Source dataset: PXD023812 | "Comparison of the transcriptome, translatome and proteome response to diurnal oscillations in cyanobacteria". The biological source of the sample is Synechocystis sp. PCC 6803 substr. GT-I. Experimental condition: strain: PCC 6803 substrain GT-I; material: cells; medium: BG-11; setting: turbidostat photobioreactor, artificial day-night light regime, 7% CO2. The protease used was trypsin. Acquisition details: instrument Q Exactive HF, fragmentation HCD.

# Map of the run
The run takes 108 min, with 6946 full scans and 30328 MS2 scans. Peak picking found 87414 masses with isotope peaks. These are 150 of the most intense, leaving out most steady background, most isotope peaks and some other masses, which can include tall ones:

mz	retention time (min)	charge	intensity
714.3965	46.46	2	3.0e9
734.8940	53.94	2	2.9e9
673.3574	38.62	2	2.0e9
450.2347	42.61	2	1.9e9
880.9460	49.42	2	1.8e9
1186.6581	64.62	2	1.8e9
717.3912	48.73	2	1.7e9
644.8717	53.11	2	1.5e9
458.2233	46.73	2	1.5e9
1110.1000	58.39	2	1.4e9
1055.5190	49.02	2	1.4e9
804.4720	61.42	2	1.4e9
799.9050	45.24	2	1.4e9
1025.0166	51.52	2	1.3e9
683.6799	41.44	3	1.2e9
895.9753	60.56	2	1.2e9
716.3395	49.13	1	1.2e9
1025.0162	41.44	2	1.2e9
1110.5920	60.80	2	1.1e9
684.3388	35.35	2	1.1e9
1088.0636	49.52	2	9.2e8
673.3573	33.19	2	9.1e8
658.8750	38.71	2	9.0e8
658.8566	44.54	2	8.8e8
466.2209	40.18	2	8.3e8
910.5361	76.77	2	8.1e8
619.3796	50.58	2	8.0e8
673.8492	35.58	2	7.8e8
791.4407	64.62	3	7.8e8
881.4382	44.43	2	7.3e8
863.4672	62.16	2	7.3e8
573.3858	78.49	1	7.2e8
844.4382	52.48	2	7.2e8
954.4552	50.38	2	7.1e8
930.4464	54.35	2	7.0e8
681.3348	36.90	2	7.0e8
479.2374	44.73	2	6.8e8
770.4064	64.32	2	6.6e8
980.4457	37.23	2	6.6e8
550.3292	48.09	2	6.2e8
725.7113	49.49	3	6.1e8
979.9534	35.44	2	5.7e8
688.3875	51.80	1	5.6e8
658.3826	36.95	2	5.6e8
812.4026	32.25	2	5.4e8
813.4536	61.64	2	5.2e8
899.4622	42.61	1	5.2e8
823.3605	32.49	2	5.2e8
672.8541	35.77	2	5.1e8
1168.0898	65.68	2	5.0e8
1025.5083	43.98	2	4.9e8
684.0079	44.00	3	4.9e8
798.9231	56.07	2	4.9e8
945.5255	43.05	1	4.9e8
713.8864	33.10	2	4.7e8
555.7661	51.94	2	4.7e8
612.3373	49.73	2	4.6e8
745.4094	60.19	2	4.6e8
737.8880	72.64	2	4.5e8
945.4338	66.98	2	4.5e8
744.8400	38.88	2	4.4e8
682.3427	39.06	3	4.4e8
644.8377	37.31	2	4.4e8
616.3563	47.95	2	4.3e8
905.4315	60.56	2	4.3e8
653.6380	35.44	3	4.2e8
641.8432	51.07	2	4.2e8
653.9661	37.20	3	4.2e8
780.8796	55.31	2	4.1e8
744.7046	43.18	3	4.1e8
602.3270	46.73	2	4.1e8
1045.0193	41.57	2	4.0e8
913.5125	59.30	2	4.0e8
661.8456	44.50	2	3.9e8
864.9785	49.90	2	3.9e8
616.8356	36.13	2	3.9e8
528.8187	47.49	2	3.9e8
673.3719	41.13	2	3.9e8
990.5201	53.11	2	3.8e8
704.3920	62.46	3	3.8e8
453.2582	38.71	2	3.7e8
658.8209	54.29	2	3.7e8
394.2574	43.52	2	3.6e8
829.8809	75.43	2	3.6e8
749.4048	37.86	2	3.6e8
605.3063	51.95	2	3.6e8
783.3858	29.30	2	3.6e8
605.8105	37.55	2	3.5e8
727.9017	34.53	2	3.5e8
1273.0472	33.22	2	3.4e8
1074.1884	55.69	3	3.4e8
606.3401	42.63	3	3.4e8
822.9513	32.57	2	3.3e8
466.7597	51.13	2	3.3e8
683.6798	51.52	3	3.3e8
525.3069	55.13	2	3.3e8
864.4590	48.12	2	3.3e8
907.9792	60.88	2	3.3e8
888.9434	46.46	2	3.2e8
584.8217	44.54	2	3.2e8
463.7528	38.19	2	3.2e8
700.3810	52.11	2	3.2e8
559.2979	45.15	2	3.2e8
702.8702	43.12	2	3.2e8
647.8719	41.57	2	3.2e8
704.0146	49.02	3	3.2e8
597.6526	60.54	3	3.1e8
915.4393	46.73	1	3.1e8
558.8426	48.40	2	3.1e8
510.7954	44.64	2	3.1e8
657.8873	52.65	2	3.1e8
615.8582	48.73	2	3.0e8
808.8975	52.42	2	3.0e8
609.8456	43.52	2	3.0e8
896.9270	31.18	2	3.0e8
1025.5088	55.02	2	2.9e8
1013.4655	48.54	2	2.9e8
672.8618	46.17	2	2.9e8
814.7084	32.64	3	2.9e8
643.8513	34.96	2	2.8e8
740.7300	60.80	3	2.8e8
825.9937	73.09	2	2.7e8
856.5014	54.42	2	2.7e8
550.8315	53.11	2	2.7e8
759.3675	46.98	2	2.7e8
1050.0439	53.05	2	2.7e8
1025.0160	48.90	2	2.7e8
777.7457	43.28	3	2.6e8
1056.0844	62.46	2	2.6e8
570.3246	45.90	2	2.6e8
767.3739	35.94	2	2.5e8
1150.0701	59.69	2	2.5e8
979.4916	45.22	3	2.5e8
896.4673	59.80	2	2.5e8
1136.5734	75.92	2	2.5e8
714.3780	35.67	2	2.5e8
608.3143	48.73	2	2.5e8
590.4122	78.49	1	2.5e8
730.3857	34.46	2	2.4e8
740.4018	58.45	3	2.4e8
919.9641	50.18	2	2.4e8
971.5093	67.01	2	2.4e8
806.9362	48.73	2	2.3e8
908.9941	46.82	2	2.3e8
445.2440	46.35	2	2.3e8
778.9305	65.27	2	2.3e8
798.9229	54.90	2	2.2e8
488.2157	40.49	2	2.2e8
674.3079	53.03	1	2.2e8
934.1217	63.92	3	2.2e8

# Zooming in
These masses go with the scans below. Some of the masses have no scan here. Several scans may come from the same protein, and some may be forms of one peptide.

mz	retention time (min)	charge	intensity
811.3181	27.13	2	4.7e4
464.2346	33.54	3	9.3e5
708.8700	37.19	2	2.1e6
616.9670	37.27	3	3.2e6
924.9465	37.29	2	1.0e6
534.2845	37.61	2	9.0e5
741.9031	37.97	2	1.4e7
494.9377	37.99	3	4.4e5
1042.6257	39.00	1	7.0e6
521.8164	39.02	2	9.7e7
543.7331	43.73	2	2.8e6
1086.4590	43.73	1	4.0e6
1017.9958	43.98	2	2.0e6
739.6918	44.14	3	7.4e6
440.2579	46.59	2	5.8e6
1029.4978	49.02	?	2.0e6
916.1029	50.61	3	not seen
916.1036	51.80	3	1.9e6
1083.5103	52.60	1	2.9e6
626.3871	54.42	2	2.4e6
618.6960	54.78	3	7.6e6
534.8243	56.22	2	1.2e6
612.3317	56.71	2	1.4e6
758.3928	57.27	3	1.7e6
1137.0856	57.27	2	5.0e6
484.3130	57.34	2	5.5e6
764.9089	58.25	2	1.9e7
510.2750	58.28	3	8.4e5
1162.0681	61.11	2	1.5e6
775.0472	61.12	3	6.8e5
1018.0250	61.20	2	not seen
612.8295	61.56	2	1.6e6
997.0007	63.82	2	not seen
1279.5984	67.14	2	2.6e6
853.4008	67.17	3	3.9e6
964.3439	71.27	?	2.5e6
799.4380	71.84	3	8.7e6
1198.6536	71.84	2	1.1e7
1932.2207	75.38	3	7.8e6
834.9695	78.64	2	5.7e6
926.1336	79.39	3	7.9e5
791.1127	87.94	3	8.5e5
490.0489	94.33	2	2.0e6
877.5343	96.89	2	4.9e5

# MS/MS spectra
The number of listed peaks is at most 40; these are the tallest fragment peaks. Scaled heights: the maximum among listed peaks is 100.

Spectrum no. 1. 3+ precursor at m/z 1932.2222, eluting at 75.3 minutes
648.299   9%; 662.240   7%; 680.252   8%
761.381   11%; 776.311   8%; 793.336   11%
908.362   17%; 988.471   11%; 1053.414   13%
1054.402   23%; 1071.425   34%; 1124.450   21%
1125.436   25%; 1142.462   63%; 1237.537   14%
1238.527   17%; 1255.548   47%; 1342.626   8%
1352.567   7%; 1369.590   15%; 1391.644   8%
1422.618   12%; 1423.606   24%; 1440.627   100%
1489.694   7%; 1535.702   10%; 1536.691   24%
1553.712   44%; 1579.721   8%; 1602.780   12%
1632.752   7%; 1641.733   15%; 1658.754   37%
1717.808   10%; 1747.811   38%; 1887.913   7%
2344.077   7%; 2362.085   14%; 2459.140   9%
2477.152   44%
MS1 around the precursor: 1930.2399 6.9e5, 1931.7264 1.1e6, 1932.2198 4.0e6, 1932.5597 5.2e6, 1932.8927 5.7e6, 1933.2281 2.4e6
Fragment ions: -
Best hit: unidentified

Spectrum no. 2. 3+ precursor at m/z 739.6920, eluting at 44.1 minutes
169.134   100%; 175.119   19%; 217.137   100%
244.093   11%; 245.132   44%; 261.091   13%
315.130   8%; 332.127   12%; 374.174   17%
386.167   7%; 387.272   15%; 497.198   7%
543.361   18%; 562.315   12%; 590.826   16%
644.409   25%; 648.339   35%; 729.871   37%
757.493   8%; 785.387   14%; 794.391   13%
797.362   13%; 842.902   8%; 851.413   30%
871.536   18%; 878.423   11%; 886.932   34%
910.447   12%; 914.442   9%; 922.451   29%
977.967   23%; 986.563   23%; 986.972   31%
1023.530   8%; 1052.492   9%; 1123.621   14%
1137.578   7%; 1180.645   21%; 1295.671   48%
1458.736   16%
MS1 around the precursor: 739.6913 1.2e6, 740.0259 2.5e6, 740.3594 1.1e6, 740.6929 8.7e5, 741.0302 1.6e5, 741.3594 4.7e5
Fragment ions: 175.119 y1, 217.137 a2, 244.093 internal NE, 245.132 b2, 261.091 internal ME, 315.130 internal ANE, 332.127 internal MEA, 374.174 b3, 386.167 internal EAAN, 387.272 y3, 543.361 y5, 562.315 y10++, 590.826 y11++, 644.409 y6, 648.339 y12++, 729.871 y13++, 757.493 y7, 785.387 y14-H2O++, 794.391 y14++, 842.902 y15-NH3++, 851.413 y15++, 871.536 y8, 878.423 y16-NH3++, 886.932 y16++, 922.451 y17++, 977.967 y18-H2O++, 986.563 y9, 986.972 y18++, 1052.492 y19++, 1123.621 y10, 1180.645 y11, 1295.671 y12, 1458.736 y13
Best hit: LMEAANEYN[Deamidated]GHDNLTGVLVR
Assignment confidence: high, 99%
Source protein: Sll1033 protein (sll1033, P72756)

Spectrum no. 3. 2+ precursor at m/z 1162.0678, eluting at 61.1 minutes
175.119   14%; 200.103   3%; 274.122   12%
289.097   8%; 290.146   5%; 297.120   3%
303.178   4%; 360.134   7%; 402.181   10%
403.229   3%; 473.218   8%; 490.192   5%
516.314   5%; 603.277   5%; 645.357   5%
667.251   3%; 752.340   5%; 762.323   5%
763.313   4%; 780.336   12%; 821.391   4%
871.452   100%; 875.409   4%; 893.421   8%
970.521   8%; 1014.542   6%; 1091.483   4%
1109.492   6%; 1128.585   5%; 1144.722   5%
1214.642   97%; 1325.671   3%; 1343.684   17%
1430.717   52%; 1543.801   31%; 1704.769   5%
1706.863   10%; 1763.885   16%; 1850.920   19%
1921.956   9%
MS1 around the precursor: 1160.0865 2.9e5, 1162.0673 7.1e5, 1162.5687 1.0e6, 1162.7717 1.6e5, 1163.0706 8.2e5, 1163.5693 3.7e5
Fragment ions: 175.119 y1, 200.103 internal QA, 274.122 b2, 289.097 internal C[Carbamidomethyl]Q, 290.146 y2, 360.134 internal C[Carbamidomethyl]QA, 402.181 b3, 403.229 y3, 473.218 b4, 516.314 y4, 645.357 y5, 752.340 a7, 762.323 b7-H2O, 763.313 b7-NH3, 780.336 b7, 871.452 y7, 875.409 b8-H2O, 893.421 b8, 970.521 y8, 1091.483 b10-H2O, 1109.492 b10, 1214.642 y10, 1325.671 y11-H2O, 1343.684 y11, 1430.717 y12, 1543.801 y13, 1706.863 y14, 1763.885 y15, 1850.920 y16, 1921.956 y17
Best hit: LC[Carbamidomethyl]QASGYLSEPFVPEELLDR
Assignment confidence: high, 99%
Source protein: PatA subfamily (slr1693, P74294)

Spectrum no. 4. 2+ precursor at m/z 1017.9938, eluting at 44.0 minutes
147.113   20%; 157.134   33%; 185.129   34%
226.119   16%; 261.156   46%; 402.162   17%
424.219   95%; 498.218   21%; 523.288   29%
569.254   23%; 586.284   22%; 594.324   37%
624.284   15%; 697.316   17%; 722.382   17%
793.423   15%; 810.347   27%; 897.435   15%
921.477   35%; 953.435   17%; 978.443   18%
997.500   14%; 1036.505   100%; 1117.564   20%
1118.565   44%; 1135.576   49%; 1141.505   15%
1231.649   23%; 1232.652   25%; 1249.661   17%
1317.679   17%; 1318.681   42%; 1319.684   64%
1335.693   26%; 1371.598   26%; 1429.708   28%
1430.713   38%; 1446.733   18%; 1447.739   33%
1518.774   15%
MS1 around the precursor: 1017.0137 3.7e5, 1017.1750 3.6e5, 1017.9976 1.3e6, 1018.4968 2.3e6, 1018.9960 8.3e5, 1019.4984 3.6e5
Fragment ions: -
Best hit: no confident match

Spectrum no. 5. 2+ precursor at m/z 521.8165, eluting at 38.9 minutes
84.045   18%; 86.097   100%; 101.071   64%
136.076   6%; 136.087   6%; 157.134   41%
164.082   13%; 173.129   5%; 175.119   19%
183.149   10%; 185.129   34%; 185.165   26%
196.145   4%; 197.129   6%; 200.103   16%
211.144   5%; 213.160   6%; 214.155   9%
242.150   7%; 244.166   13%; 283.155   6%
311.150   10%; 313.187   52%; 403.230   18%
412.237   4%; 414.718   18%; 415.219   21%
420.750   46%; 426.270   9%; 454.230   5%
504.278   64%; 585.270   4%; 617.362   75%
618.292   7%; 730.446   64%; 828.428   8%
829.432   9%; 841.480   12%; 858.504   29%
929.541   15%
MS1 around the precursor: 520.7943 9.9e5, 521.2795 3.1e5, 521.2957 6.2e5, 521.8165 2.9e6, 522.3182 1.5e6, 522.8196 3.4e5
Fragment ions: 84.045 imm E-H2O, 86.097 imm L/I, 101.071 imm Q, 157.134 a2, 175.119 y1, 185.129 b2, 200.103 internal AQ, 214.155 internal QL-CO, 242.150 internal QL, 313.187 b3, 403.230 y3, 420.750 y7-H2O++, 426.270 b4, 504.278 y4, 617.362 y5, 730.446 y6, 841.480 y7-NH3, 858.504 y7, 929.541 y8
Best hit: LAQLLTVER
Assignment confidence: high, 99%
Source protein: Large ribosomal subunit protein uL29 (rpmC, P73312)

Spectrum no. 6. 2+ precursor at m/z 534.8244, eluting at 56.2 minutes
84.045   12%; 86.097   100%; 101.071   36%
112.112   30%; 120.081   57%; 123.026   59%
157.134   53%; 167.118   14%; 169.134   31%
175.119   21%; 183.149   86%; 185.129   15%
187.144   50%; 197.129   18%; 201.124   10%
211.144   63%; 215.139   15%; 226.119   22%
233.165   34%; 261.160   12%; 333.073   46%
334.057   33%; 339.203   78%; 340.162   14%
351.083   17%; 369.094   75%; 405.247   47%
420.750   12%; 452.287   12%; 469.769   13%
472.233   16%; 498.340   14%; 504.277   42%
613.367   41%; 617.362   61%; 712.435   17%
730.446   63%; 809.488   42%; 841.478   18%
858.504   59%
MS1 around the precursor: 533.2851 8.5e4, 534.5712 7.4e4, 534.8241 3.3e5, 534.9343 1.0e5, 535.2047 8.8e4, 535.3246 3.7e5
Compared with scan 5, this peptide measures about 26.02 Da heavier. Recurring here: that scan's y1, y4, y5, y6 and y7. Shifted by that mass: scan 5's b2 to 211.144, b3 to 339.203, b4 to 452.287.
Fragment ions: 84.045 imm E-H2O, 86.097 imm L/I, 101.071 imm Q, 112.112 a1, 175.119 y1, 183.149 a2, 187.144 internal LT-CO, 197.129 internal LT-H2O, 201.124 internal TV, 211.144 b2, 215.139 internal LT, 339.203 b3, 420.750 y7-H2O++, 452.287 b4, 504.277 y4, 617.362 y5, 712.435 y6-H2O, 730.446 y6, 841.478 y7-NH3, 858.504 y7
Best hit: [Delta:H(2)C(2)]-LAQLLTVER
Assignment confidence: fairly high, 85%
Source protein: Large ribosomal subunit protein uL29 (rpmC, P73312)

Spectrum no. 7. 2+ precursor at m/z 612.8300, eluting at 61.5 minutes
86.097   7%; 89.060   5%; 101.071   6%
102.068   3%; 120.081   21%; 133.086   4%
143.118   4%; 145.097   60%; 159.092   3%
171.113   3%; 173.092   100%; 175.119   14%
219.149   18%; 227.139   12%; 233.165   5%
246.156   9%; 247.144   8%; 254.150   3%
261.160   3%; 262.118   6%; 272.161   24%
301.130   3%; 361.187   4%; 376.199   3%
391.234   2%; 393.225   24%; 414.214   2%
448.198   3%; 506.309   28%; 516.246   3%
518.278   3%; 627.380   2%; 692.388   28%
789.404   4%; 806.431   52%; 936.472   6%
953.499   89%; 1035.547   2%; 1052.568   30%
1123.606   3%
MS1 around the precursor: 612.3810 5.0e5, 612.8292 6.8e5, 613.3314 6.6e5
Fragment ions: 86.097 imm L/I, 120.081 imm F, 143.118 internal AV-CO, 145.097 a2, 159.092 imm W, 171.113 internal AV, 173.092 b2, 175.119 y1, 219.149 internal VF-CO, 233.165 internal LF-CO, 246.156 y2, 247.144 internal VF, 254.150 b3-H2O, 261.160 internal LF, 262.118 internal FN, 272.161 b3, 301.130 internal NW, 361.187 internal VFN, 376.199 y3-NH3, 393.225 y3, 414.214 internal NWL, 448.198 internal FNW, 506.309 y4, 516.246 b5-NH3, 518.278 y8-NH3++, 692.388 y5, 789.404 y6-NH3, 806.431 y6, 936.472 y7-NH3, 953.499 y7, 1035.547 y8-NH3, 1052.568 y8, 1123.606 y9
Best hit: TAVFNWLFAR
Assignment confidence: high, 99%
Source protein: Glutamate--tRNA ligase (gltX, Q55778)

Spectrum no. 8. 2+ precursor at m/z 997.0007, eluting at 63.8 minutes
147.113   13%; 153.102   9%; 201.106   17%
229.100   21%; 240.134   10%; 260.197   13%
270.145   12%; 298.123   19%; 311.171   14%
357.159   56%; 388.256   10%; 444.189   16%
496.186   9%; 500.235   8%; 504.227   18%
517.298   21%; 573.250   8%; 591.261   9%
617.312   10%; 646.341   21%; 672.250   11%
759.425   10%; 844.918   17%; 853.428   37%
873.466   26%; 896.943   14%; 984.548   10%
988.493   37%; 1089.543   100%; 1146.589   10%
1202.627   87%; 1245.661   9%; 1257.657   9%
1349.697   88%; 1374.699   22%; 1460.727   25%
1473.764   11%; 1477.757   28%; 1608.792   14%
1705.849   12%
Fragment ions: 147.113 y1, 201.106 internal PM-CO, 229.100 internal PM, 260.197 y2, 270.145 b3-H2O, 357.159 internal PMQ, 388.256 y3, 444.189 internal SPMQ, 500.235 internal LEEQ, 504.227 internal PMQF, 517.298 y4, 617.312 internal PMQFL, 646.341 y5, 759.425 y6, 844.918 y14-NH3++, 853.428 y14++, 873.466 y7, 896.943 y15++, 988.493 y8, 1089.543 y9, 1202.627 y10, 1349.697 y11, 1460.727 y12-NH3, 1477.757 y12, 1608.792 y13, 1705.849 y14
Best hit: LSSPMQFLTDNLEEQIK
Assignment confidence: high, 99%
Source protein: 1-deoxy-D-xylulose-5-phosphate synthase (dxs, P73067)

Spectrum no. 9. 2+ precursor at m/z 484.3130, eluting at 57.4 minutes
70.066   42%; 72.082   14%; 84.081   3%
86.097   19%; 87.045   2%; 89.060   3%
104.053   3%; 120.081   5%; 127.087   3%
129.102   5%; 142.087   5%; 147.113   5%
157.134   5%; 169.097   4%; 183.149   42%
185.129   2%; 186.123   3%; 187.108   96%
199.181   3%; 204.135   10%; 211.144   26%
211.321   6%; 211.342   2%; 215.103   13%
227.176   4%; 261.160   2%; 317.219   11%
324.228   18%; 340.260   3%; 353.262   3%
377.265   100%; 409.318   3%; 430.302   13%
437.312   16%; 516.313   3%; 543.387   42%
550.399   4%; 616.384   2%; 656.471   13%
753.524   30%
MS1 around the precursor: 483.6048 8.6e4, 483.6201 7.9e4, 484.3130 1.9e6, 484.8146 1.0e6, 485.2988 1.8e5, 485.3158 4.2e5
Fragment ions: 70.066 imm P, 72.082 imm V, 84.081 imm K-NH3, 86.097 imm L/I, 129.102 y1-H2O, 147.113 y1, 183.149 internal PI-CO, 186.123 y2-H2O, 187.108 a2, 199.181 internal IL-CO, 204.135 y2, 211.144 internal PI, 215.103 b2, 227.176 internal IL, 317.219 y3, 324.228 internal PIL, 340.260 internal ILL, 377.265 y7++, 430.302 y4, 437.312 internal PILL, 543.387 y5, 550.399 internal PILLL, 656.471 y6, 753.524 y7
Best hit: DVPILLLGK
Assignment confidence: high, 99%
Source protein: PatA subfamily (slr1693, P74294)

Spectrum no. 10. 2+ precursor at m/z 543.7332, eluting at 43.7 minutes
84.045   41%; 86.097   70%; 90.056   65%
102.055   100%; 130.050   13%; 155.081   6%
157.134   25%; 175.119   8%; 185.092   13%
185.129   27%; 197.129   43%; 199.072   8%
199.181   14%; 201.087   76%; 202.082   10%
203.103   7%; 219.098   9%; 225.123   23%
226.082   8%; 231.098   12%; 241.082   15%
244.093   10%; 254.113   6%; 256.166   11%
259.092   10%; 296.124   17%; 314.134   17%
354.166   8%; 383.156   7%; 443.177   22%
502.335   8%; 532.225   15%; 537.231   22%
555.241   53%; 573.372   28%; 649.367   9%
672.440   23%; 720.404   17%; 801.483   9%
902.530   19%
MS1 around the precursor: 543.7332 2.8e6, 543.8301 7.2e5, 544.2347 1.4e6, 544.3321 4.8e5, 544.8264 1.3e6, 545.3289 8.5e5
Fragment ions: 84.045 a1, 86.097 imm L/I, 90.056 y1, 102.055 imm E, 185.092 internal SP, 197.129 a2, 201.087 y2-H2O, 202.082 internal NS, 219.098 y2, 225.123 b2, 226.082 internal EN-H2O, 231.098 internal EE-CO, 241.082 internal EE-H2O, 244.093 internal EN, 259.092 internal EE, 296.124 internal PSE-H2O, 314.134 internal PSE, 354.166 b3, 443.177 internal PSEE, 532.225 y5, 537.231 b5-H2O, 555.241 b5
Best hit: [Gln->pyro-Glu]-QLENSPSEEA
Assignment confidence: high, 99%
Source protein: Large ribosomal subunit protein uL29 (rpmC, P73312)

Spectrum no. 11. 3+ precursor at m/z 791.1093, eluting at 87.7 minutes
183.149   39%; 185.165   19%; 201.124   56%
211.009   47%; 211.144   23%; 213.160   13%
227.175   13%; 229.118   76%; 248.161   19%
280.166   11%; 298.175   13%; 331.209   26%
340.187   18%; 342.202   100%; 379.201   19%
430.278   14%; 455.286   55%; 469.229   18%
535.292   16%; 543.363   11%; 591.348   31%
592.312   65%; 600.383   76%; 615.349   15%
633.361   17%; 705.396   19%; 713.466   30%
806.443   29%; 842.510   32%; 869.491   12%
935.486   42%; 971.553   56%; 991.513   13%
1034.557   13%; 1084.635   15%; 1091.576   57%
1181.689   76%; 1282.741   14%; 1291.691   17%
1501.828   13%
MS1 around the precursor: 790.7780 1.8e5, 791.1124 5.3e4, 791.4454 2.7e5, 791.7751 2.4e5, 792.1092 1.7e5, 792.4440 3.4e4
Fragment ions: -
Best hit: none found
A peptide near this m/z would explain some peaks: LVTYGVVSGDVTPIEEIGLVGVR, 3+, precursor 791.44. Ions: 213.160 b2, 331.209 y3, 430.278 y4, 543.363 y5, 600.383 y6, 633.361 b6, 713.466 y7, 842.510 y8, 971.553 y9, 991.513 b10, 1084.635 y10, 1181.689 y11, 1282.741 y12

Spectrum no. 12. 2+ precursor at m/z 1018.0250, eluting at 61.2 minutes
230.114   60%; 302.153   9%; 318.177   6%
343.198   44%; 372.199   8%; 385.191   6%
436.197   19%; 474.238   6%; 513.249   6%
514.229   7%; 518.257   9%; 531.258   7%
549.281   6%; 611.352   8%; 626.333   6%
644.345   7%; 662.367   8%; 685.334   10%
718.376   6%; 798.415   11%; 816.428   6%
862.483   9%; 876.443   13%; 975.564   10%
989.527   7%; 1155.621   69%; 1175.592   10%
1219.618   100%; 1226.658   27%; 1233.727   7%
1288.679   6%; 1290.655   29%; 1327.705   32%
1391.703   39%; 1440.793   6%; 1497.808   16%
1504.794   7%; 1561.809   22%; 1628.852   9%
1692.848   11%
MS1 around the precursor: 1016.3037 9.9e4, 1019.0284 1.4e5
Fragment ions: 230.114 b2, 302.153 internal LMG, 343.198 b3, 372.199 y4-CH4SO, 436.197 y4, 474.238 b4, 513.249 b5-H2O, 514.229 b5-NH3, 531.258 b5, 549.281 y5, 626.333 b6-H2O, 644.345 b6, 662.367 y6, 798.415 b8-H2O, 816.428 b8, 862.483 y8, 1155.621 y11-CH4SO, 1219.618 y11, 1226.658 y12-CH4SO, 1290.655 y12, 1327.705 y13-CH4SO, 1391.703 y13, 1440.793 y14-CH4SO, 1497.808 y15-CH4SO, 1504.794 y14, 1561.809 y15, 1628.852 y16-CH4SO, 1692.848 y16
Best hit: TQLMGLTAPEMTVLIGGM[Oxidation]R
Assignment confidence: high, 99%
Source protein: Catalase-peroxidase (katG, P73911)

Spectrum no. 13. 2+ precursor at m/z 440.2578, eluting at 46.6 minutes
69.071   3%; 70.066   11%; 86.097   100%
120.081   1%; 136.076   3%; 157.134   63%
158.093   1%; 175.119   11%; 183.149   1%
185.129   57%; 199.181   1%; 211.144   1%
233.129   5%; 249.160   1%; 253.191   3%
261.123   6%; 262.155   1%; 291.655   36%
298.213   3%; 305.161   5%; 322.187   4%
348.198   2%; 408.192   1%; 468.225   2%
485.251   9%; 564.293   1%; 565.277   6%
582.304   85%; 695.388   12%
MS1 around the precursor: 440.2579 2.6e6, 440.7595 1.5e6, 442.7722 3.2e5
Fragment ions: 70.066 imm P, 86.097 imm L/I, 120.081 imm F, 136.076 imm Y, 157.134 a2, 158.093 y1-NH3, 175.119 y1, 183.149 internal IP-CO, 185.129 b2, 211.144 internal IP, 233.129 internal PY-CO, 261.123 internal PY, 291.655 y4++, 298.213 b3, 305.161 y2-NH3, 322.187 y2, 348.198 y5++, 408.192 internal PYF, 468.225 y3-NH3, 485.251 y3, 564.293 y4-H2O, 565.277 y4-NH3, 582.304 y4, 695.388 y5
Best hit: AIIPYFR
Assignment confidence: high, 99%
Source protein: Sll1033 protein (sll1033, P72756)

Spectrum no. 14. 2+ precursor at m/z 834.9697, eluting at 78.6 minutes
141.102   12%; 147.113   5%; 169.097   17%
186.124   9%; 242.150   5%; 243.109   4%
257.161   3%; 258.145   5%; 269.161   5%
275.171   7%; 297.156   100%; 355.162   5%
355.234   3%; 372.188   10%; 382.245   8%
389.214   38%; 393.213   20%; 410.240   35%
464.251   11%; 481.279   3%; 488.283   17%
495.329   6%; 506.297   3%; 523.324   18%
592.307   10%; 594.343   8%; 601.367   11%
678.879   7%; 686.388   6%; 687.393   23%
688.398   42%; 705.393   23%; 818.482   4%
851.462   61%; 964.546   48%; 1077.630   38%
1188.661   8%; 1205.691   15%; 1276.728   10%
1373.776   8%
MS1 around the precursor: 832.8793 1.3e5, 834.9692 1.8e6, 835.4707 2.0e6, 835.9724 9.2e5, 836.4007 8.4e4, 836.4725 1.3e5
Fragment ions: 141.102 internal PA-CO, 147.113 y1, 169.097 internal PA, 242.150 internal QL, 243.109 internal NQ, 257.161 y2-H2O, 258.145 y2-NH3, 275.171 y2, 297.156 internal PAQ, 355.234 internal QLL, 372.188 y3-NH3, 389.214 y3, 393.213 b4, 410.240 internal IPAQ, 464.251 b5, 488.283 y4, 523.324 internal PAQLL, 592.307 b6, 594.343 y10-H2O++, 601.367 y5, 678.879 y12-NH3++, 686.388 internal PAQLLY, 687.393 y12++, 688.398 y6, 705.393 b7, 818.482 b8, 851.462 y7, 964.546 y8, 1077.630 y9, 1188.661 y10-NH3, 1205.691 y10, 1276.728 y11, 1373.776 y12
Best hit: [Gln->pyro-Glu]-QAIPAQLLYSLVNQK
Assignment confidence: high, 99%
Source protein: PatA subfamily (slr1693, P74294)

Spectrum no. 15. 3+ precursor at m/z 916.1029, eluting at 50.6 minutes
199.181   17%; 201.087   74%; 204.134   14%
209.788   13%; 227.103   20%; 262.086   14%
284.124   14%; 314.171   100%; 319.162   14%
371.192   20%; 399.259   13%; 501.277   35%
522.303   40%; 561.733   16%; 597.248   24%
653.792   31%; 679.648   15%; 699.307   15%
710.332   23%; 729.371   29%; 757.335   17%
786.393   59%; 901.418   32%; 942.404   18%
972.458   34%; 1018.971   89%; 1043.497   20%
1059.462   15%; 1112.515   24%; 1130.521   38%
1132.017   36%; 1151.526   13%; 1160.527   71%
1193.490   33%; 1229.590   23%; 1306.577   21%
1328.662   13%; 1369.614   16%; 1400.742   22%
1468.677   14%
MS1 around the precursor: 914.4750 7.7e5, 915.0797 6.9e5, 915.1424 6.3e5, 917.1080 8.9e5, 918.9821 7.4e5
Fragment ions: 201.087 b2, 204.134 y2, 227.103 internal PE, 284.124 internal GPE, 314.171 b3, 319.162 y3, 699.307 y6, 942.404 y8, 1018.971 y19++, 1112.515 y10, 1132.017 y21++, 1151.526 y22-H2O++, 1160.527 y22++, 1369.614 y12, 1468.677 y13
Best hit: AELIGPEPEGADVVEQGLGWHN[Deamidated]QN[Deamidated]GK
Assignment confidence: medium, 70%
Also possible: AELIGPEPEGADVVEQGLGWHNQ[Deamidated]N[Deamidated]GK, very low, 15%
Source protein: Catalase-peroxidase (katG, P73911)

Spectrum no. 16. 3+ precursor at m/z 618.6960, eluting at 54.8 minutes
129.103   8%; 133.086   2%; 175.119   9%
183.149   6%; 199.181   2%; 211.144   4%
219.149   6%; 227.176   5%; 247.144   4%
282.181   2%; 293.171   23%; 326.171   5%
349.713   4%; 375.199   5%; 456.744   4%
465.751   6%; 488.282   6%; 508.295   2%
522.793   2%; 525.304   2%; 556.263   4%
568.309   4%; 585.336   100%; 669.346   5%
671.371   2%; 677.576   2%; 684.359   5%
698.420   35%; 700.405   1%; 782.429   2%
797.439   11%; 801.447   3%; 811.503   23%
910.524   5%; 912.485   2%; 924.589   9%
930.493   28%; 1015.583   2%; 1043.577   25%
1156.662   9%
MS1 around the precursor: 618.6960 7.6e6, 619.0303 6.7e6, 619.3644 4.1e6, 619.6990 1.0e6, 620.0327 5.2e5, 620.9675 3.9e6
Fragment ions: 175.119 y1, 183.149 internal PL-CO, 199.181 internal LI-CO, 211.144 internal PL, 219.149 a2, 227.176 internal LI, 247.144 b2, 282.181 internal PLA, 293.171 y5++, 326.171 internal PLD, 349.713 y6++, 375.199 y3, 456.744 b8-H2O++, 465.751 b8++, 488.282 y4, 556.263 internal PLDTE, 568.309 y5-NH3, 585.336 y5, 669.346 internal PLDTEL, 698.420 y6, 700.405 b6, 801.447 b7, 811.503 y7, 912.485 b8-H2O, 924.589 y8, 930.493 b8, 1015.583 a9, 1043.577 b9, 1156.662 b10
Best hit: FVKPLDTELILPLAER
Assignment confidence: high, 99%
Source protein: 1-deoxy-D-xylulose-5-phosphate synthase (dxs, P73067)

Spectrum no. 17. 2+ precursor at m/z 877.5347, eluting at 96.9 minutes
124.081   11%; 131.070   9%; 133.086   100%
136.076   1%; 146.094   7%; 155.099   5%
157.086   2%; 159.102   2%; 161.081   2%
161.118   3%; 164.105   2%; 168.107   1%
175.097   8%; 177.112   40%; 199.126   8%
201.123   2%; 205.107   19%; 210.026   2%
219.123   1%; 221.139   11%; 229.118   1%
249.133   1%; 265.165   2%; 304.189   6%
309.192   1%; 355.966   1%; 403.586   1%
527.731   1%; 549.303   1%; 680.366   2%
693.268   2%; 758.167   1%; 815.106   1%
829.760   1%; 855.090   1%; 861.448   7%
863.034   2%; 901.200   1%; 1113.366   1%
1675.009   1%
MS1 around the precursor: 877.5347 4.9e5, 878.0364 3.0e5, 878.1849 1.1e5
Fragment ions: -
Best hit: none found

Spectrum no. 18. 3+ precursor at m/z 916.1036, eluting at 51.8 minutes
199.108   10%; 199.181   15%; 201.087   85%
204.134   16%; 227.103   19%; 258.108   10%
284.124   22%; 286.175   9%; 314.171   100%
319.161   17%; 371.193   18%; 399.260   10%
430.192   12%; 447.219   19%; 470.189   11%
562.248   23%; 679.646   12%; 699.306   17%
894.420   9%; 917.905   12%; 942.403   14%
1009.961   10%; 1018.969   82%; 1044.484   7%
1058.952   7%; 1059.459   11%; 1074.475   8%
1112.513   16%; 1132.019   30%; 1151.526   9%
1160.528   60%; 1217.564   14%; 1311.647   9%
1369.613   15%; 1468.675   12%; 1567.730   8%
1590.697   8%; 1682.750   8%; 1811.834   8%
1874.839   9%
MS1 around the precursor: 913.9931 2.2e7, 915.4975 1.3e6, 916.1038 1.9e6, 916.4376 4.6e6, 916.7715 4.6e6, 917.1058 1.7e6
Fragment ions: 199.108 internal PE-CO, 201.087 b2, 204.134 y2, 227.103 internal PE, 258.108 internal EQ, 284.124 internal GPE, 286.175 a3, 314.171 b3, 319.161 y3, 430.192 y4-NH3, 447.219 y4, 470.189 internal PEGAD, 562.248 y5, 699.306 y6, 942.403 y8, 1009.961 y19-H2O++, 1018.969 y19++, 1112.513 y10, 1132.019 y21++, 1151.526 y22-H2O++, 1160.528 y22++, 1369.613 y12, 1468.675 y13
Best hit: AELIGPEPEGADVVEQGLGWHN[Deamidated]QN[Deamidated]GK
Assignment confidence: high, 98%
Source protein: Catalase-peroxidase (katG, P73911)

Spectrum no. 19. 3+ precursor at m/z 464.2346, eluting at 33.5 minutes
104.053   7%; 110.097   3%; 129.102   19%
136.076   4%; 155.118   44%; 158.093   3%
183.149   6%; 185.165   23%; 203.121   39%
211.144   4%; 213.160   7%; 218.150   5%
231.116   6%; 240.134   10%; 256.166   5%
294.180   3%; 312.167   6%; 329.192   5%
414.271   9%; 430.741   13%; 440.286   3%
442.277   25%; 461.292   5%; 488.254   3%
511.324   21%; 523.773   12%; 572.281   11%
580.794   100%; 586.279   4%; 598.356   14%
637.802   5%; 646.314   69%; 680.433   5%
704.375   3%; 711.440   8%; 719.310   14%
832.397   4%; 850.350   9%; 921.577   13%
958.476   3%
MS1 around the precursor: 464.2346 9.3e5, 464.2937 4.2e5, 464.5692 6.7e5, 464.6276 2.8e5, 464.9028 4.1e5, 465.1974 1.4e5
Fragment ions: 104.053 imm M, 183.149 internal LP-CO, 203.121 a2, 211.144 internal LP, 231.116 b2, 312.167 y3-NH3, 329.192 y3, 430.741 y7++, 442.277 y4, 488.254 y8++, 523.773 y9++, 572.281 y10-NH3++, 580.794 y10++, 637.802 y11-NH3++, 646.314 y11++, 704.375 y6, 958.476 y8-NH3
Best hit: VMNADRFDLPRG
Assignment confidence: high, 99%
Source protein: Catalase-peroxidase (katG, P73911)
Further peaks fit a co-eluting peptide: LVEKPILSPPVAK, 3+, precursor 464.29. Ions: 213.160 b2, 218.150 y2, 414.271 y4, 511.324 y5, 598.356 y6, 680.433 b6, 711.440 y7, 921.577 y9

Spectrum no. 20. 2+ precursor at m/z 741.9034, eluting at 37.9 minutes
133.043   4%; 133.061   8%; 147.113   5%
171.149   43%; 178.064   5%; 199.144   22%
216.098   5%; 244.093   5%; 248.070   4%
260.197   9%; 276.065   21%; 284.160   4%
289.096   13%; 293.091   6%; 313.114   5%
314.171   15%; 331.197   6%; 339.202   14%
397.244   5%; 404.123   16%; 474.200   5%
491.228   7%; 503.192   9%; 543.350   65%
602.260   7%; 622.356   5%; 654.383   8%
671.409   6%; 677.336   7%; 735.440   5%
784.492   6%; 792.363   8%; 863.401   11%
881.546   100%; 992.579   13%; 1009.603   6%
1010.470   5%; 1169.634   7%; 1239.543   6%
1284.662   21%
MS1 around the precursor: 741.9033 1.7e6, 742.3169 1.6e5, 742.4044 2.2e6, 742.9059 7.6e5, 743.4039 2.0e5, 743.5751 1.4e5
Fragment ions: 133.043 imm C(cam), 147.113 y1, 171.149 a2, 199.144 b2, 248.070 internal DC[Carbamidomethyl]-CO, 260.197 y2, 276.065 internal DC[Carbamidomethyl], 284.160 internal PSV, 289.096 internal C[Carbamidomethyl]Q, 314.171 b3, 339.202 internal QPL, 397.244 internal PSVL, 404.123 internal DC[Carbamidomethyl]Q, 474.200 b4, 503.192 internal VDC[Carbamidomethyl]Q, 543.350 y5, 602.260 b5, 622.356 internal PLQPSV, 654.383 y6-NH3, 671.409 y6, 784.492 y7, 881.546 y8, 992.579 y9-NH3, 1009.603 y9, 1169.634 y10, 1284.662 y11
Best hit: VVDC[Carbamidomethyl]QPLQPSVLK
Assignment confidence: high, 99%
Source protein: Sll1033 protein (sll1033, P72756)

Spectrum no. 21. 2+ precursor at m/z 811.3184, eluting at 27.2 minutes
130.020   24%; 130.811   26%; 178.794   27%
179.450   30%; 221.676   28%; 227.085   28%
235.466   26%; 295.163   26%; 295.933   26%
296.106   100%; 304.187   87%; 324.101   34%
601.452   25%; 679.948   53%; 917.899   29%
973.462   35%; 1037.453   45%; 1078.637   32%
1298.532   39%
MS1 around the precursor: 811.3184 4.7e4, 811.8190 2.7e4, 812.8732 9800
Fragment ions: 296.106 a2, 324.101 b2, 973.462 y8-CH4SO, 1037.453 y8, 1298.532 y10
Best hit: C[Carbamidomethyl]YC[Carbamidomethyl]TSEELEQM[Oxidation]R
Assignment confidence: low, 60%
Source protein: Glutamate--tRNA ligase (gltX, Q55778), if the peptide is right

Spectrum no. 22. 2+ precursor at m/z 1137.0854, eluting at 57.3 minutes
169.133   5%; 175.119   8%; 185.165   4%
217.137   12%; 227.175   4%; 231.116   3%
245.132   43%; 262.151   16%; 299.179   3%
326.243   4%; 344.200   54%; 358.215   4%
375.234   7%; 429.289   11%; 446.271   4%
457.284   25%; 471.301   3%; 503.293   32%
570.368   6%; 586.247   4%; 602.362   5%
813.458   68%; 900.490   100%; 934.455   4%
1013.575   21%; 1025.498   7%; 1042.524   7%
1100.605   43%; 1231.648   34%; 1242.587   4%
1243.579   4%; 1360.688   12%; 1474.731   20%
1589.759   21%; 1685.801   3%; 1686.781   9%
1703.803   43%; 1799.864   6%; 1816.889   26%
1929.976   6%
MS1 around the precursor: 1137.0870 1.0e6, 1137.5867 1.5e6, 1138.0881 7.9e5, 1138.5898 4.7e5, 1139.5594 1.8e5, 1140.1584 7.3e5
Fragment ions: 175.119 y1, 217.137 a2, 227.175 internal IL, 231.116 internal MV, 245.132 b2, 262.151 y2, 326.243 internal VIL, 344.200 b3, 375.234 y3, 429.289 a4, 446.271 y4, 457.284 b4, 503.293 y5, 570.368 b5, 602.362 y6, 813.458 y8, 900.490 y9, 1013.575 y10, 1025.498 b9-NH3, 1042.524 b9, 1100.605 y11, 1231.648 y12, 1242.587 b11-H2O, 1243.579 b11-NH3, 1360.688 y13, 1474.731 y14, 1589.759 y15, 1685.801 y16-H2O, 1686.781 y16-NH3, 1703.803 y16, 1799.864 y17-NH3, 1816.889 y17, 1929.976 y18
Best hit: LMVILNDNEMSISPNVGAISR
Assignment confidence: high, 99%
Source protein: 1-deoxy-D-xylulose-5-phosphate synthase (dxs, P73067)

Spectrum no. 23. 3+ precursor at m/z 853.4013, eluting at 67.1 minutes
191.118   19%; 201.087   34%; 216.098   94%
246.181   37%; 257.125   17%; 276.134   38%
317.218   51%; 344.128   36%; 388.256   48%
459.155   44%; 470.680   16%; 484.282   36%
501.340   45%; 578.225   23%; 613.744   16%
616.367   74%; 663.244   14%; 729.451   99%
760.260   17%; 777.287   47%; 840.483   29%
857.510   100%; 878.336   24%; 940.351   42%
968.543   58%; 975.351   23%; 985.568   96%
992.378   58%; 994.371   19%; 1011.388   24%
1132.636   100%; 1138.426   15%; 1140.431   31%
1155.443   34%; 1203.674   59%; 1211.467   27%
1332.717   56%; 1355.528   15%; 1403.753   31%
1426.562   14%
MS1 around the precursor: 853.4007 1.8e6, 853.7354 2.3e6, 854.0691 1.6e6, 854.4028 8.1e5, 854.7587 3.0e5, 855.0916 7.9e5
Fragment ions: 201.087 internal AE, 216.098 b2, 246.181 y2, 257.125 internal QQ, 276.134 internal FQ, 317.218 y3, 344.128 internal PMD, 388.256 y4, 459.155 internal PMDD, 484.282 y9-H2O++, 501.340 y5, 616.367 y6, 663.244 internal PMDDGF, 729.451 y7, 840.483 y8-NH3, 857.510 y8, 878.336 b8, 968.543 y9-NH3, 975.351 b9-NH3, 985.568 y9, 992.378 b9, 1132.636 y10, 1155.443 b10, 1203.674 y11, 1332.717 y12, 1355.528 b12, 1403.753 y13, 1426.562 b13
Best hit: TNPMDDGFNYAEAFQQLDLAAVK
Assignment confidence: high, 99%
Source protein: Catalase-peroxidase (katG, P73911)

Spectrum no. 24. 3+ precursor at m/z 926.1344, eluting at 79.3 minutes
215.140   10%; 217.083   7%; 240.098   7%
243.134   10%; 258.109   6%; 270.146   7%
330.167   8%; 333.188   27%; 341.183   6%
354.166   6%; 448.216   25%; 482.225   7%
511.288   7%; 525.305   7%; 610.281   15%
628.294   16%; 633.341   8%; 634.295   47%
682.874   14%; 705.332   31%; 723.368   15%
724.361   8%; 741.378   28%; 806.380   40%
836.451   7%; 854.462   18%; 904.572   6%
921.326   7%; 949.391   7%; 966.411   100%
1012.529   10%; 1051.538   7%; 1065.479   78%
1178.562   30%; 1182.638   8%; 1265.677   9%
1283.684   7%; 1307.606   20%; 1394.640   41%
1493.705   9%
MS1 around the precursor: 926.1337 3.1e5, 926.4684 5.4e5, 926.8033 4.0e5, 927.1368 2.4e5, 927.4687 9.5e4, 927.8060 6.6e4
Fragment ions: 215.140 a2, 217.083 internal SE, 240.098 internal EQ-H2O, 243.134 b2, 258.109 internal EQ, 330.167 internal SEL, 333.188 y3, 354.166 b3-H2O, 448.216 y4, 482.225 b4-H2O, 610.281 b5-H2O, 628.294 b5, 634.295 y5, 705.332 y6, 723.368 b6-H2O, 741.378 b6, 806.380 y7, 836.451 b7-H2O, 854.462 b7, 949.391 y8-NH3, 966.411 y8, 1012.529 b9, 1051.538 b10-H2O, 1065.479 y9, 1178.562 y10, 1182.638 b11, 1265.677 b12-H2O, 1283.684 b12, 1307.606 y11, 1394.640 y12, 1493.705 y13
Best hit: ELEQQILASGLTVSELVC[Carbamidomethyl]TAWDSAR
Assignment confidence: high, 99%
Source protein: Catalase-peroxidase (katG, P73911)

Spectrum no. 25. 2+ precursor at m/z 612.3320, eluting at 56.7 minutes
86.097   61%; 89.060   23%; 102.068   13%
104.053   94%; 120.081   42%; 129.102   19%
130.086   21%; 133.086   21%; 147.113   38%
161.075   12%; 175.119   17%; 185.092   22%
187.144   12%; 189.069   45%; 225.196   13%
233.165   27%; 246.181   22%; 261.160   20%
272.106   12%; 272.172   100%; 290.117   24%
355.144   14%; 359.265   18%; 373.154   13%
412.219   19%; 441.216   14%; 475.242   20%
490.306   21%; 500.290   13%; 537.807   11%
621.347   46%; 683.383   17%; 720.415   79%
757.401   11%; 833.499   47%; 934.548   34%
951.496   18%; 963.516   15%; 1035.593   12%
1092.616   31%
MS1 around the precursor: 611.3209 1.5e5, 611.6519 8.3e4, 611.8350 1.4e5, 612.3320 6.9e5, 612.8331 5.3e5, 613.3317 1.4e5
Fragment ions: 86.097 imm L/I, 104.053 imm M, 129.102 y1-H2O, 130.086 y1-NH3, 147.113 y1, 161.075 a2, 189.069 b2, 246.181 y2, 272.106 b3-H2O, 290.117 b3, 359.265 y3, 373.154 b4-H2O, 475.242 internal LVMM, 490.306 y4, 537.807 y10-H2O++, 621.347 y5, 720.415 y6, 833.499 y7, 934.548 y8, 1035.593 y9, 1092.616 y10
Best hit: MGTTLVMMLVK
Assignment confidence: high, 99%
Source protein: Sll1033 protein (sll1033, P72756)

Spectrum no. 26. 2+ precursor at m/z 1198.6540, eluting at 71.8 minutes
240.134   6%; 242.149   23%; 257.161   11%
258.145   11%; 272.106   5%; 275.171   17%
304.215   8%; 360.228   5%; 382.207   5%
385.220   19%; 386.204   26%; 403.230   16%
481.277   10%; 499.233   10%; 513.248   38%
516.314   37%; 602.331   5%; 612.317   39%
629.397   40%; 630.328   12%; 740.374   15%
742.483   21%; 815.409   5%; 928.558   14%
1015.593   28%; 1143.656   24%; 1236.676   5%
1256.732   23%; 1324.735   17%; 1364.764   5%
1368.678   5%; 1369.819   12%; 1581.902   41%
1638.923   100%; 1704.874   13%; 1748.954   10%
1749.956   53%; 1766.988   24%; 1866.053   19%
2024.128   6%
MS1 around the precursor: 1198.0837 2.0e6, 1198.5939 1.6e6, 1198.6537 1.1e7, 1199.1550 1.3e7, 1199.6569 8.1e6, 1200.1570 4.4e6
Fragment ions: 242.149 b3, 257.161 y2-H2O, 258.145 y2-NH3, 275.171 y2, 382.207 internal VQGP, 385.220 y3-H2O, 386.204 y3-NH3, 403.230 y3, 513.248 b6-H2O, 516.314 y4, 602.331 a7, 612.317 b7-H2O, 629.397 y5, 630.328 b7, 740.374 b8-H2O, 742.483 y6, 815.409 b9, 928.558 y7, 1015.593 y8, 1143.656 y9, 1256.732 y10, 1369.819 y11, 1581.902 y13, 1638.923 y14, 1748.954 y15-H2O, 1749.956 y15-NH3, 1766.988 y15, 1866.053 y16, 2024.128 y18
Best hit: AGLMGTVQGPDLLQSWLLLQQK
Assignment confidence: high, 99%
Source protein: Glutamate--tRNA ligase (gltX, Q55778)

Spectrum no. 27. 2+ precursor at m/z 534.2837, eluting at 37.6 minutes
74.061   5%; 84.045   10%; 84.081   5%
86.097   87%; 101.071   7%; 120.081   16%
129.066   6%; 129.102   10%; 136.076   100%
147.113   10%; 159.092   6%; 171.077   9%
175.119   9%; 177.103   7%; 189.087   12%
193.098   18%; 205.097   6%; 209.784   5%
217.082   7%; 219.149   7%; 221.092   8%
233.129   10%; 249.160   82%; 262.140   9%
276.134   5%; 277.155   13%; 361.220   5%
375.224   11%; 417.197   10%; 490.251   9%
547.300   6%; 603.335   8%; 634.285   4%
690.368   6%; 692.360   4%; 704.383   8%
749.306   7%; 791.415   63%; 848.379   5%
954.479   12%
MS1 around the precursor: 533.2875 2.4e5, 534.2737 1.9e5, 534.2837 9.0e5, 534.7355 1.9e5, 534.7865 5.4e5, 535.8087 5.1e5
Fragment ions: 74.061 imm T, 84.081 imm K-NH3, 86.097 imm L/I, 129.102 y1-H2O, 136.076 imm Y, 147.113 y1, 171.077 internal ST-H2O, 189.087 internal ST, 249.160 a2, 262.140 y2, 277.155 b2, 375.224 y3, 417.197 internal STLD, 490.251 y4, 603.335 y5, 704.383 y6, 791.415 y7, 954.479 y8
Best hit: LYSTLDLDK
Assignment confidence: high, 99%
Source protein: 1-deoxy-D-xylulose-5-phosphate synthase (dxs, P73067)

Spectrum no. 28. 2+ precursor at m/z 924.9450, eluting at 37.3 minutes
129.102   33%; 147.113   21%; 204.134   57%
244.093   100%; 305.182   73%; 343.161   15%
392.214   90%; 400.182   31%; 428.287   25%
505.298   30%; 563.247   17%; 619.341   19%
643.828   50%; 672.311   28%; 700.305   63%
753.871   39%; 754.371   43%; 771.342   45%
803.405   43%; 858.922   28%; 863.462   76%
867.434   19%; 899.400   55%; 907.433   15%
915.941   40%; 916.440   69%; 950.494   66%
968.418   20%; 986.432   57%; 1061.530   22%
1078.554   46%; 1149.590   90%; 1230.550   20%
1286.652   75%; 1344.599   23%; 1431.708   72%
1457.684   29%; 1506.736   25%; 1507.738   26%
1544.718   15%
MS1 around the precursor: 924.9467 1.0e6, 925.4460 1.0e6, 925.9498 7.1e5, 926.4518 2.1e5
Fragment ions: 129.102 y1-H2O, 147.113 y1, 204.134 y2, 244.093 b2, 305.182 y3, 343.161 b3, 392.214 y4, 400.182 b4, 505.298 y5, 563.247 b5, 619.341 y6, 643.828 y12++, 672.311 a6, 700.305 b6, 753.871 y14++, 754.371 y14++ isotope, 771.342 b7, 803.405 y15++, 858.922 y16-NH3++, 863.462 y8, 867.434 y16++, 899.400 b8, 915.941 precursor-H2O++, 916.440 precursor-NH3++, 950.494 y9, 968.418 b9-H2O, 986.432 b9, 1061.530 y10-NH3, 1078.554 y10, 1149.590 y11, 1230.550 b11, 1286.652 y12, 1344.599 b12, 1431.708 y13-H2O, 1457.684 b13, 1506.736 y14, 1507.738 y14 isotope, 1544.718 b14
Best hit: DQVGYHAQSPFNLSTGK
Assignment confidence: high, 99%
Source protein: 1-deoxy-D-xylulose-5-phosphate synthase (dxs, P73067)

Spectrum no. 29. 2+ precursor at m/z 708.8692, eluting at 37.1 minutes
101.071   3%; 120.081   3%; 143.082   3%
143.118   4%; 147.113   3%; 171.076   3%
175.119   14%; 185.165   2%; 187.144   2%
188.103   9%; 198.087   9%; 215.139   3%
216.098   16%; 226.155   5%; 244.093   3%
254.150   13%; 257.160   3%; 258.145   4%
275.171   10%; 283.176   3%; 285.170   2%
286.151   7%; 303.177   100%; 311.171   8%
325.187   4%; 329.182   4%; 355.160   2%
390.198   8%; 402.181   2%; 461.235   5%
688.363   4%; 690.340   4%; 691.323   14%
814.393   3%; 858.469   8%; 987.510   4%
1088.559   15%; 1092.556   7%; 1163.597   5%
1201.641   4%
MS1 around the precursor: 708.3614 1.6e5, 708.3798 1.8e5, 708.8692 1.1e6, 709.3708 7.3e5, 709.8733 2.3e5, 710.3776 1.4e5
Fragment ions: 101.071 imm Q, 147.113 y1, 188.103 a2, 198.087 b2-H2O, 216.098 b2, 257.160 y2-H2O, 258.145 y2-NH3, 275.171 y2, 311.171 b3-H2O, 329.182 b3, 390.198 y3, 461.235 y4, 688.363 y6, 858.469 y8, 987.510 y9, 1088.559 y10, 1201.641 y11
Best hit: NTITEGINLAN[Deamidated]QK
Assignment confidence: high, 99%
Source protein: Sll1033 protein (sll1033, P72756)

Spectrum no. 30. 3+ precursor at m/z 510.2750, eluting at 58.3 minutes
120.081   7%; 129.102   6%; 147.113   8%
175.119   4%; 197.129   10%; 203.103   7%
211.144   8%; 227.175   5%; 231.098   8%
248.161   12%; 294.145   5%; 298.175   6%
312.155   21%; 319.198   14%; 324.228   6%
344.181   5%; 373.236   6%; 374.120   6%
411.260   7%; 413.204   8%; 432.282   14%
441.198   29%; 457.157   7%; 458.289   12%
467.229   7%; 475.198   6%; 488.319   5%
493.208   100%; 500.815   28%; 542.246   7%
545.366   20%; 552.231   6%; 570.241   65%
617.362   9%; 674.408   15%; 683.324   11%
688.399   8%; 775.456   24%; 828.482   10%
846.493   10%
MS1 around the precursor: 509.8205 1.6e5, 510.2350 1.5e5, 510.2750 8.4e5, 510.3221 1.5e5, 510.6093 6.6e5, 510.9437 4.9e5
Fragment ions: 129.102 y1-H2O, 147.113 y1, 197.129 b2, 203.103 internal TE-CO, 227.175 internal IL, 231.098 internal TE, 248.161 y2, 294.145 b3-H2O, 312.155 b3, 319.198 y3, 344.181 internal TEI, 374.120 internal DEE, 413.204 a4, 432.282 y4, 441.198 b4, 542.246 a5, 545.366 y5, 552.231 b5-H2O, 570.241 b5, 674.408 y6, 683.324 b6, 775.456 y7, 828.482 y8-H2O, 846.493 y8
Best hit: [Delta:H(2)C(2)]-LGDEELATEILATK
Assignment confidence: fairly high, 90%
Source protein: Large ribosomal subunit protein uL29 (rpmC, P73312)

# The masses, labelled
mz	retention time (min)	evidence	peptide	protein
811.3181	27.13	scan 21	C[Carbamidomethyl]YC[Carbamidomethyl]TSEELEQM[Oxidation]R (uncertain)	gltX, if the peptide is right
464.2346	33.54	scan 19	VMNADRFDLPRG	katG
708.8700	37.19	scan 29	NTITEGINLAN[Deamidated]QK	Sll1033 protein (P72756)
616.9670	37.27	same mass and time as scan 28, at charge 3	DQVGYHAQSPFNLSTGK	dxs
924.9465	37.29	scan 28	DQVGYHAQSPFNLSTGK	dxs
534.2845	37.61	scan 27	LYSTLDLDK	dxs
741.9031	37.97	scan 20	VVDC[Carbamidomethyl]QPLQPSVLK	Sll1033 protein (P72756)
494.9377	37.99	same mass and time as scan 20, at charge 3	VVDC[Carbamidomethyl]QPLQPSVLK	Sll1033 protein (P72756)
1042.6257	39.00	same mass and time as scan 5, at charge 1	LAQLLTVER	rpmC
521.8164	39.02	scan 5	LAQLLTVER	rpmC
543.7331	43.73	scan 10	[Gln->pyro-Glu]-QLENSPSEEA	rpmC
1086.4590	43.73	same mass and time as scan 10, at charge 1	[Gln->pyro-Glu]-QLENSPSEEA	rpmC
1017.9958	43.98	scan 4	unassigned	-
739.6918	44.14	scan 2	LMEAANEYN[Deamidated]GHDNLTGVLVR	Sll1033 protein (P72756)
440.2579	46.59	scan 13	AIIPYFR	Sll1033 protein (P72756)
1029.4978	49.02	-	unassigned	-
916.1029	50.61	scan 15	AELIGPEPEGADVVEQGLGWHN[Deamidated]QN[Deamidated]GK (site uncertain)	katG
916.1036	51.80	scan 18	AELIGPEPEGADVVEQGLGWHN[Deamidated]QN[Deamidated]GK	katG
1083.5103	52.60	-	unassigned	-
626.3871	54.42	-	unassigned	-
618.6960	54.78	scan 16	FVKPLDTELILPLAER	dxs
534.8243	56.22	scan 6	[Delta:H(2)C(2)]-LAQLLTVER	rpmC
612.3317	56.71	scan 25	MGTTLVMMLVK	Sll1033 protein (P72756)
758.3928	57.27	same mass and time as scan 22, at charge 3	LMVILNDNEMSISPNVGAISR	dxs
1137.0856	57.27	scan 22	LMVILNDNEMSISPNVGAISR	dxs
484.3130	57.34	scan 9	DVPILLLGK	PatA subfamily (P74294)
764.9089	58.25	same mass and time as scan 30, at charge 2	[Delta:H(2)C(2)]-LGDEELATEILATK	rpmC
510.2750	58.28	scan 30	[Delta:H(2)C(2)]-LGDEELATEILATK	rpmC
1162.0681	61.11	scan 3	LC[Carbamidomethyl]QASGYLSEPFVPEELLDR	PatA subfamily (P74294)
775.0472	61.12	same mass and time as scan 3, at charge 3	LC[Carbamidomethyl]QASGYLSEPFVPEELLDR	PatA subfamily (P74294)
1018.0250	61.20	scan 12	TQLMGLTAPEMTVLIGGM[Oxidation]R	katG
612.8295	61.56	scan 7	TAVFNWLFAR	gltX
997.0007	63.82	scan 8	LSSPMQFLTDNLEEQIK	dxs
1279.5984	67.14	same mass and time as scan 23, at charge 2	TNPMDDGFNYAEAFQQLDLAAVK	katG
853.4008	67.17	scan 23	TNPMDDGFNYAEAFQQLDLAAVK	katG
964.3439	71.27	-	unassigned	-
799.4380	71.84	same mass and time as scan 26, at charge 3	AGLMGTVQGPDLLQSWLLLQQK	gltX
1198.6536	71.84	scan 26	AGLMGTVQGPDLLQSWLLLQQK	gltX
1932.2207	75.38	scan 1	unassigned	-
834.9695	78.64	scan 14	[Gln->pyro-Glu]-QAIPAQLLYSLVNQK	PatA subfamily (P74294)
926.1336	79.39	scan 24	ELEQQILASGLTVSELVC[Carbamidomethyl]TAWDSAR	katG
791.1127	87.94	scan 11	unassigned	-
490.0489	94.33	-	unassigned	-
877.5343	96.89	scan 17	unassigned	-

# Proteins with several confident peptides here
- Scans 2, 13, 20, 25 and 29: 5 peptides of Sll1033 protein (sll1033, P72756). These scans cover residues 121-133, 168-174, 479-491, 507-517 and 637-656 of its 668 residues.
- Scans 3, 9 and 14: 3 peptides of PatA subfamily (slr1693, P74294). These scans cover residues 18-32, 329-337 and 349-368 of its 380 residues.
- Scans 5, 6, 10 and 30: 3 peptides of Large ribosomal subunit protein uL29 (rpmC, P73312). These scans cover residues 12-25, 53-61 and 64-73 of its 73 residues.
- Scans 7 and 26: 2 peptides of Glutamate--tRNA ligase (gltX, Q55778). These scans cover residues 22-31 and 448-469 of its 483 residues. Scan 21 may belong here too.
- Scans 8, 16, 22, 27 and 28: 5 peptides of 1-deoxy-D-xylulose-5-phosphate synthase (dxs, P73067). These scans cover residues 55-63, 167-187, 194-210, 293-309 and 541-556 of its 640 residues.
- Scans 12, 15, 18, 19, 23 and 24: 5 peptides of Catalase-peroxidase (katG, P73911). These scans cover residues 70-92, 301-326, 477-501, 627-645 and 743-754 of its 754 residues.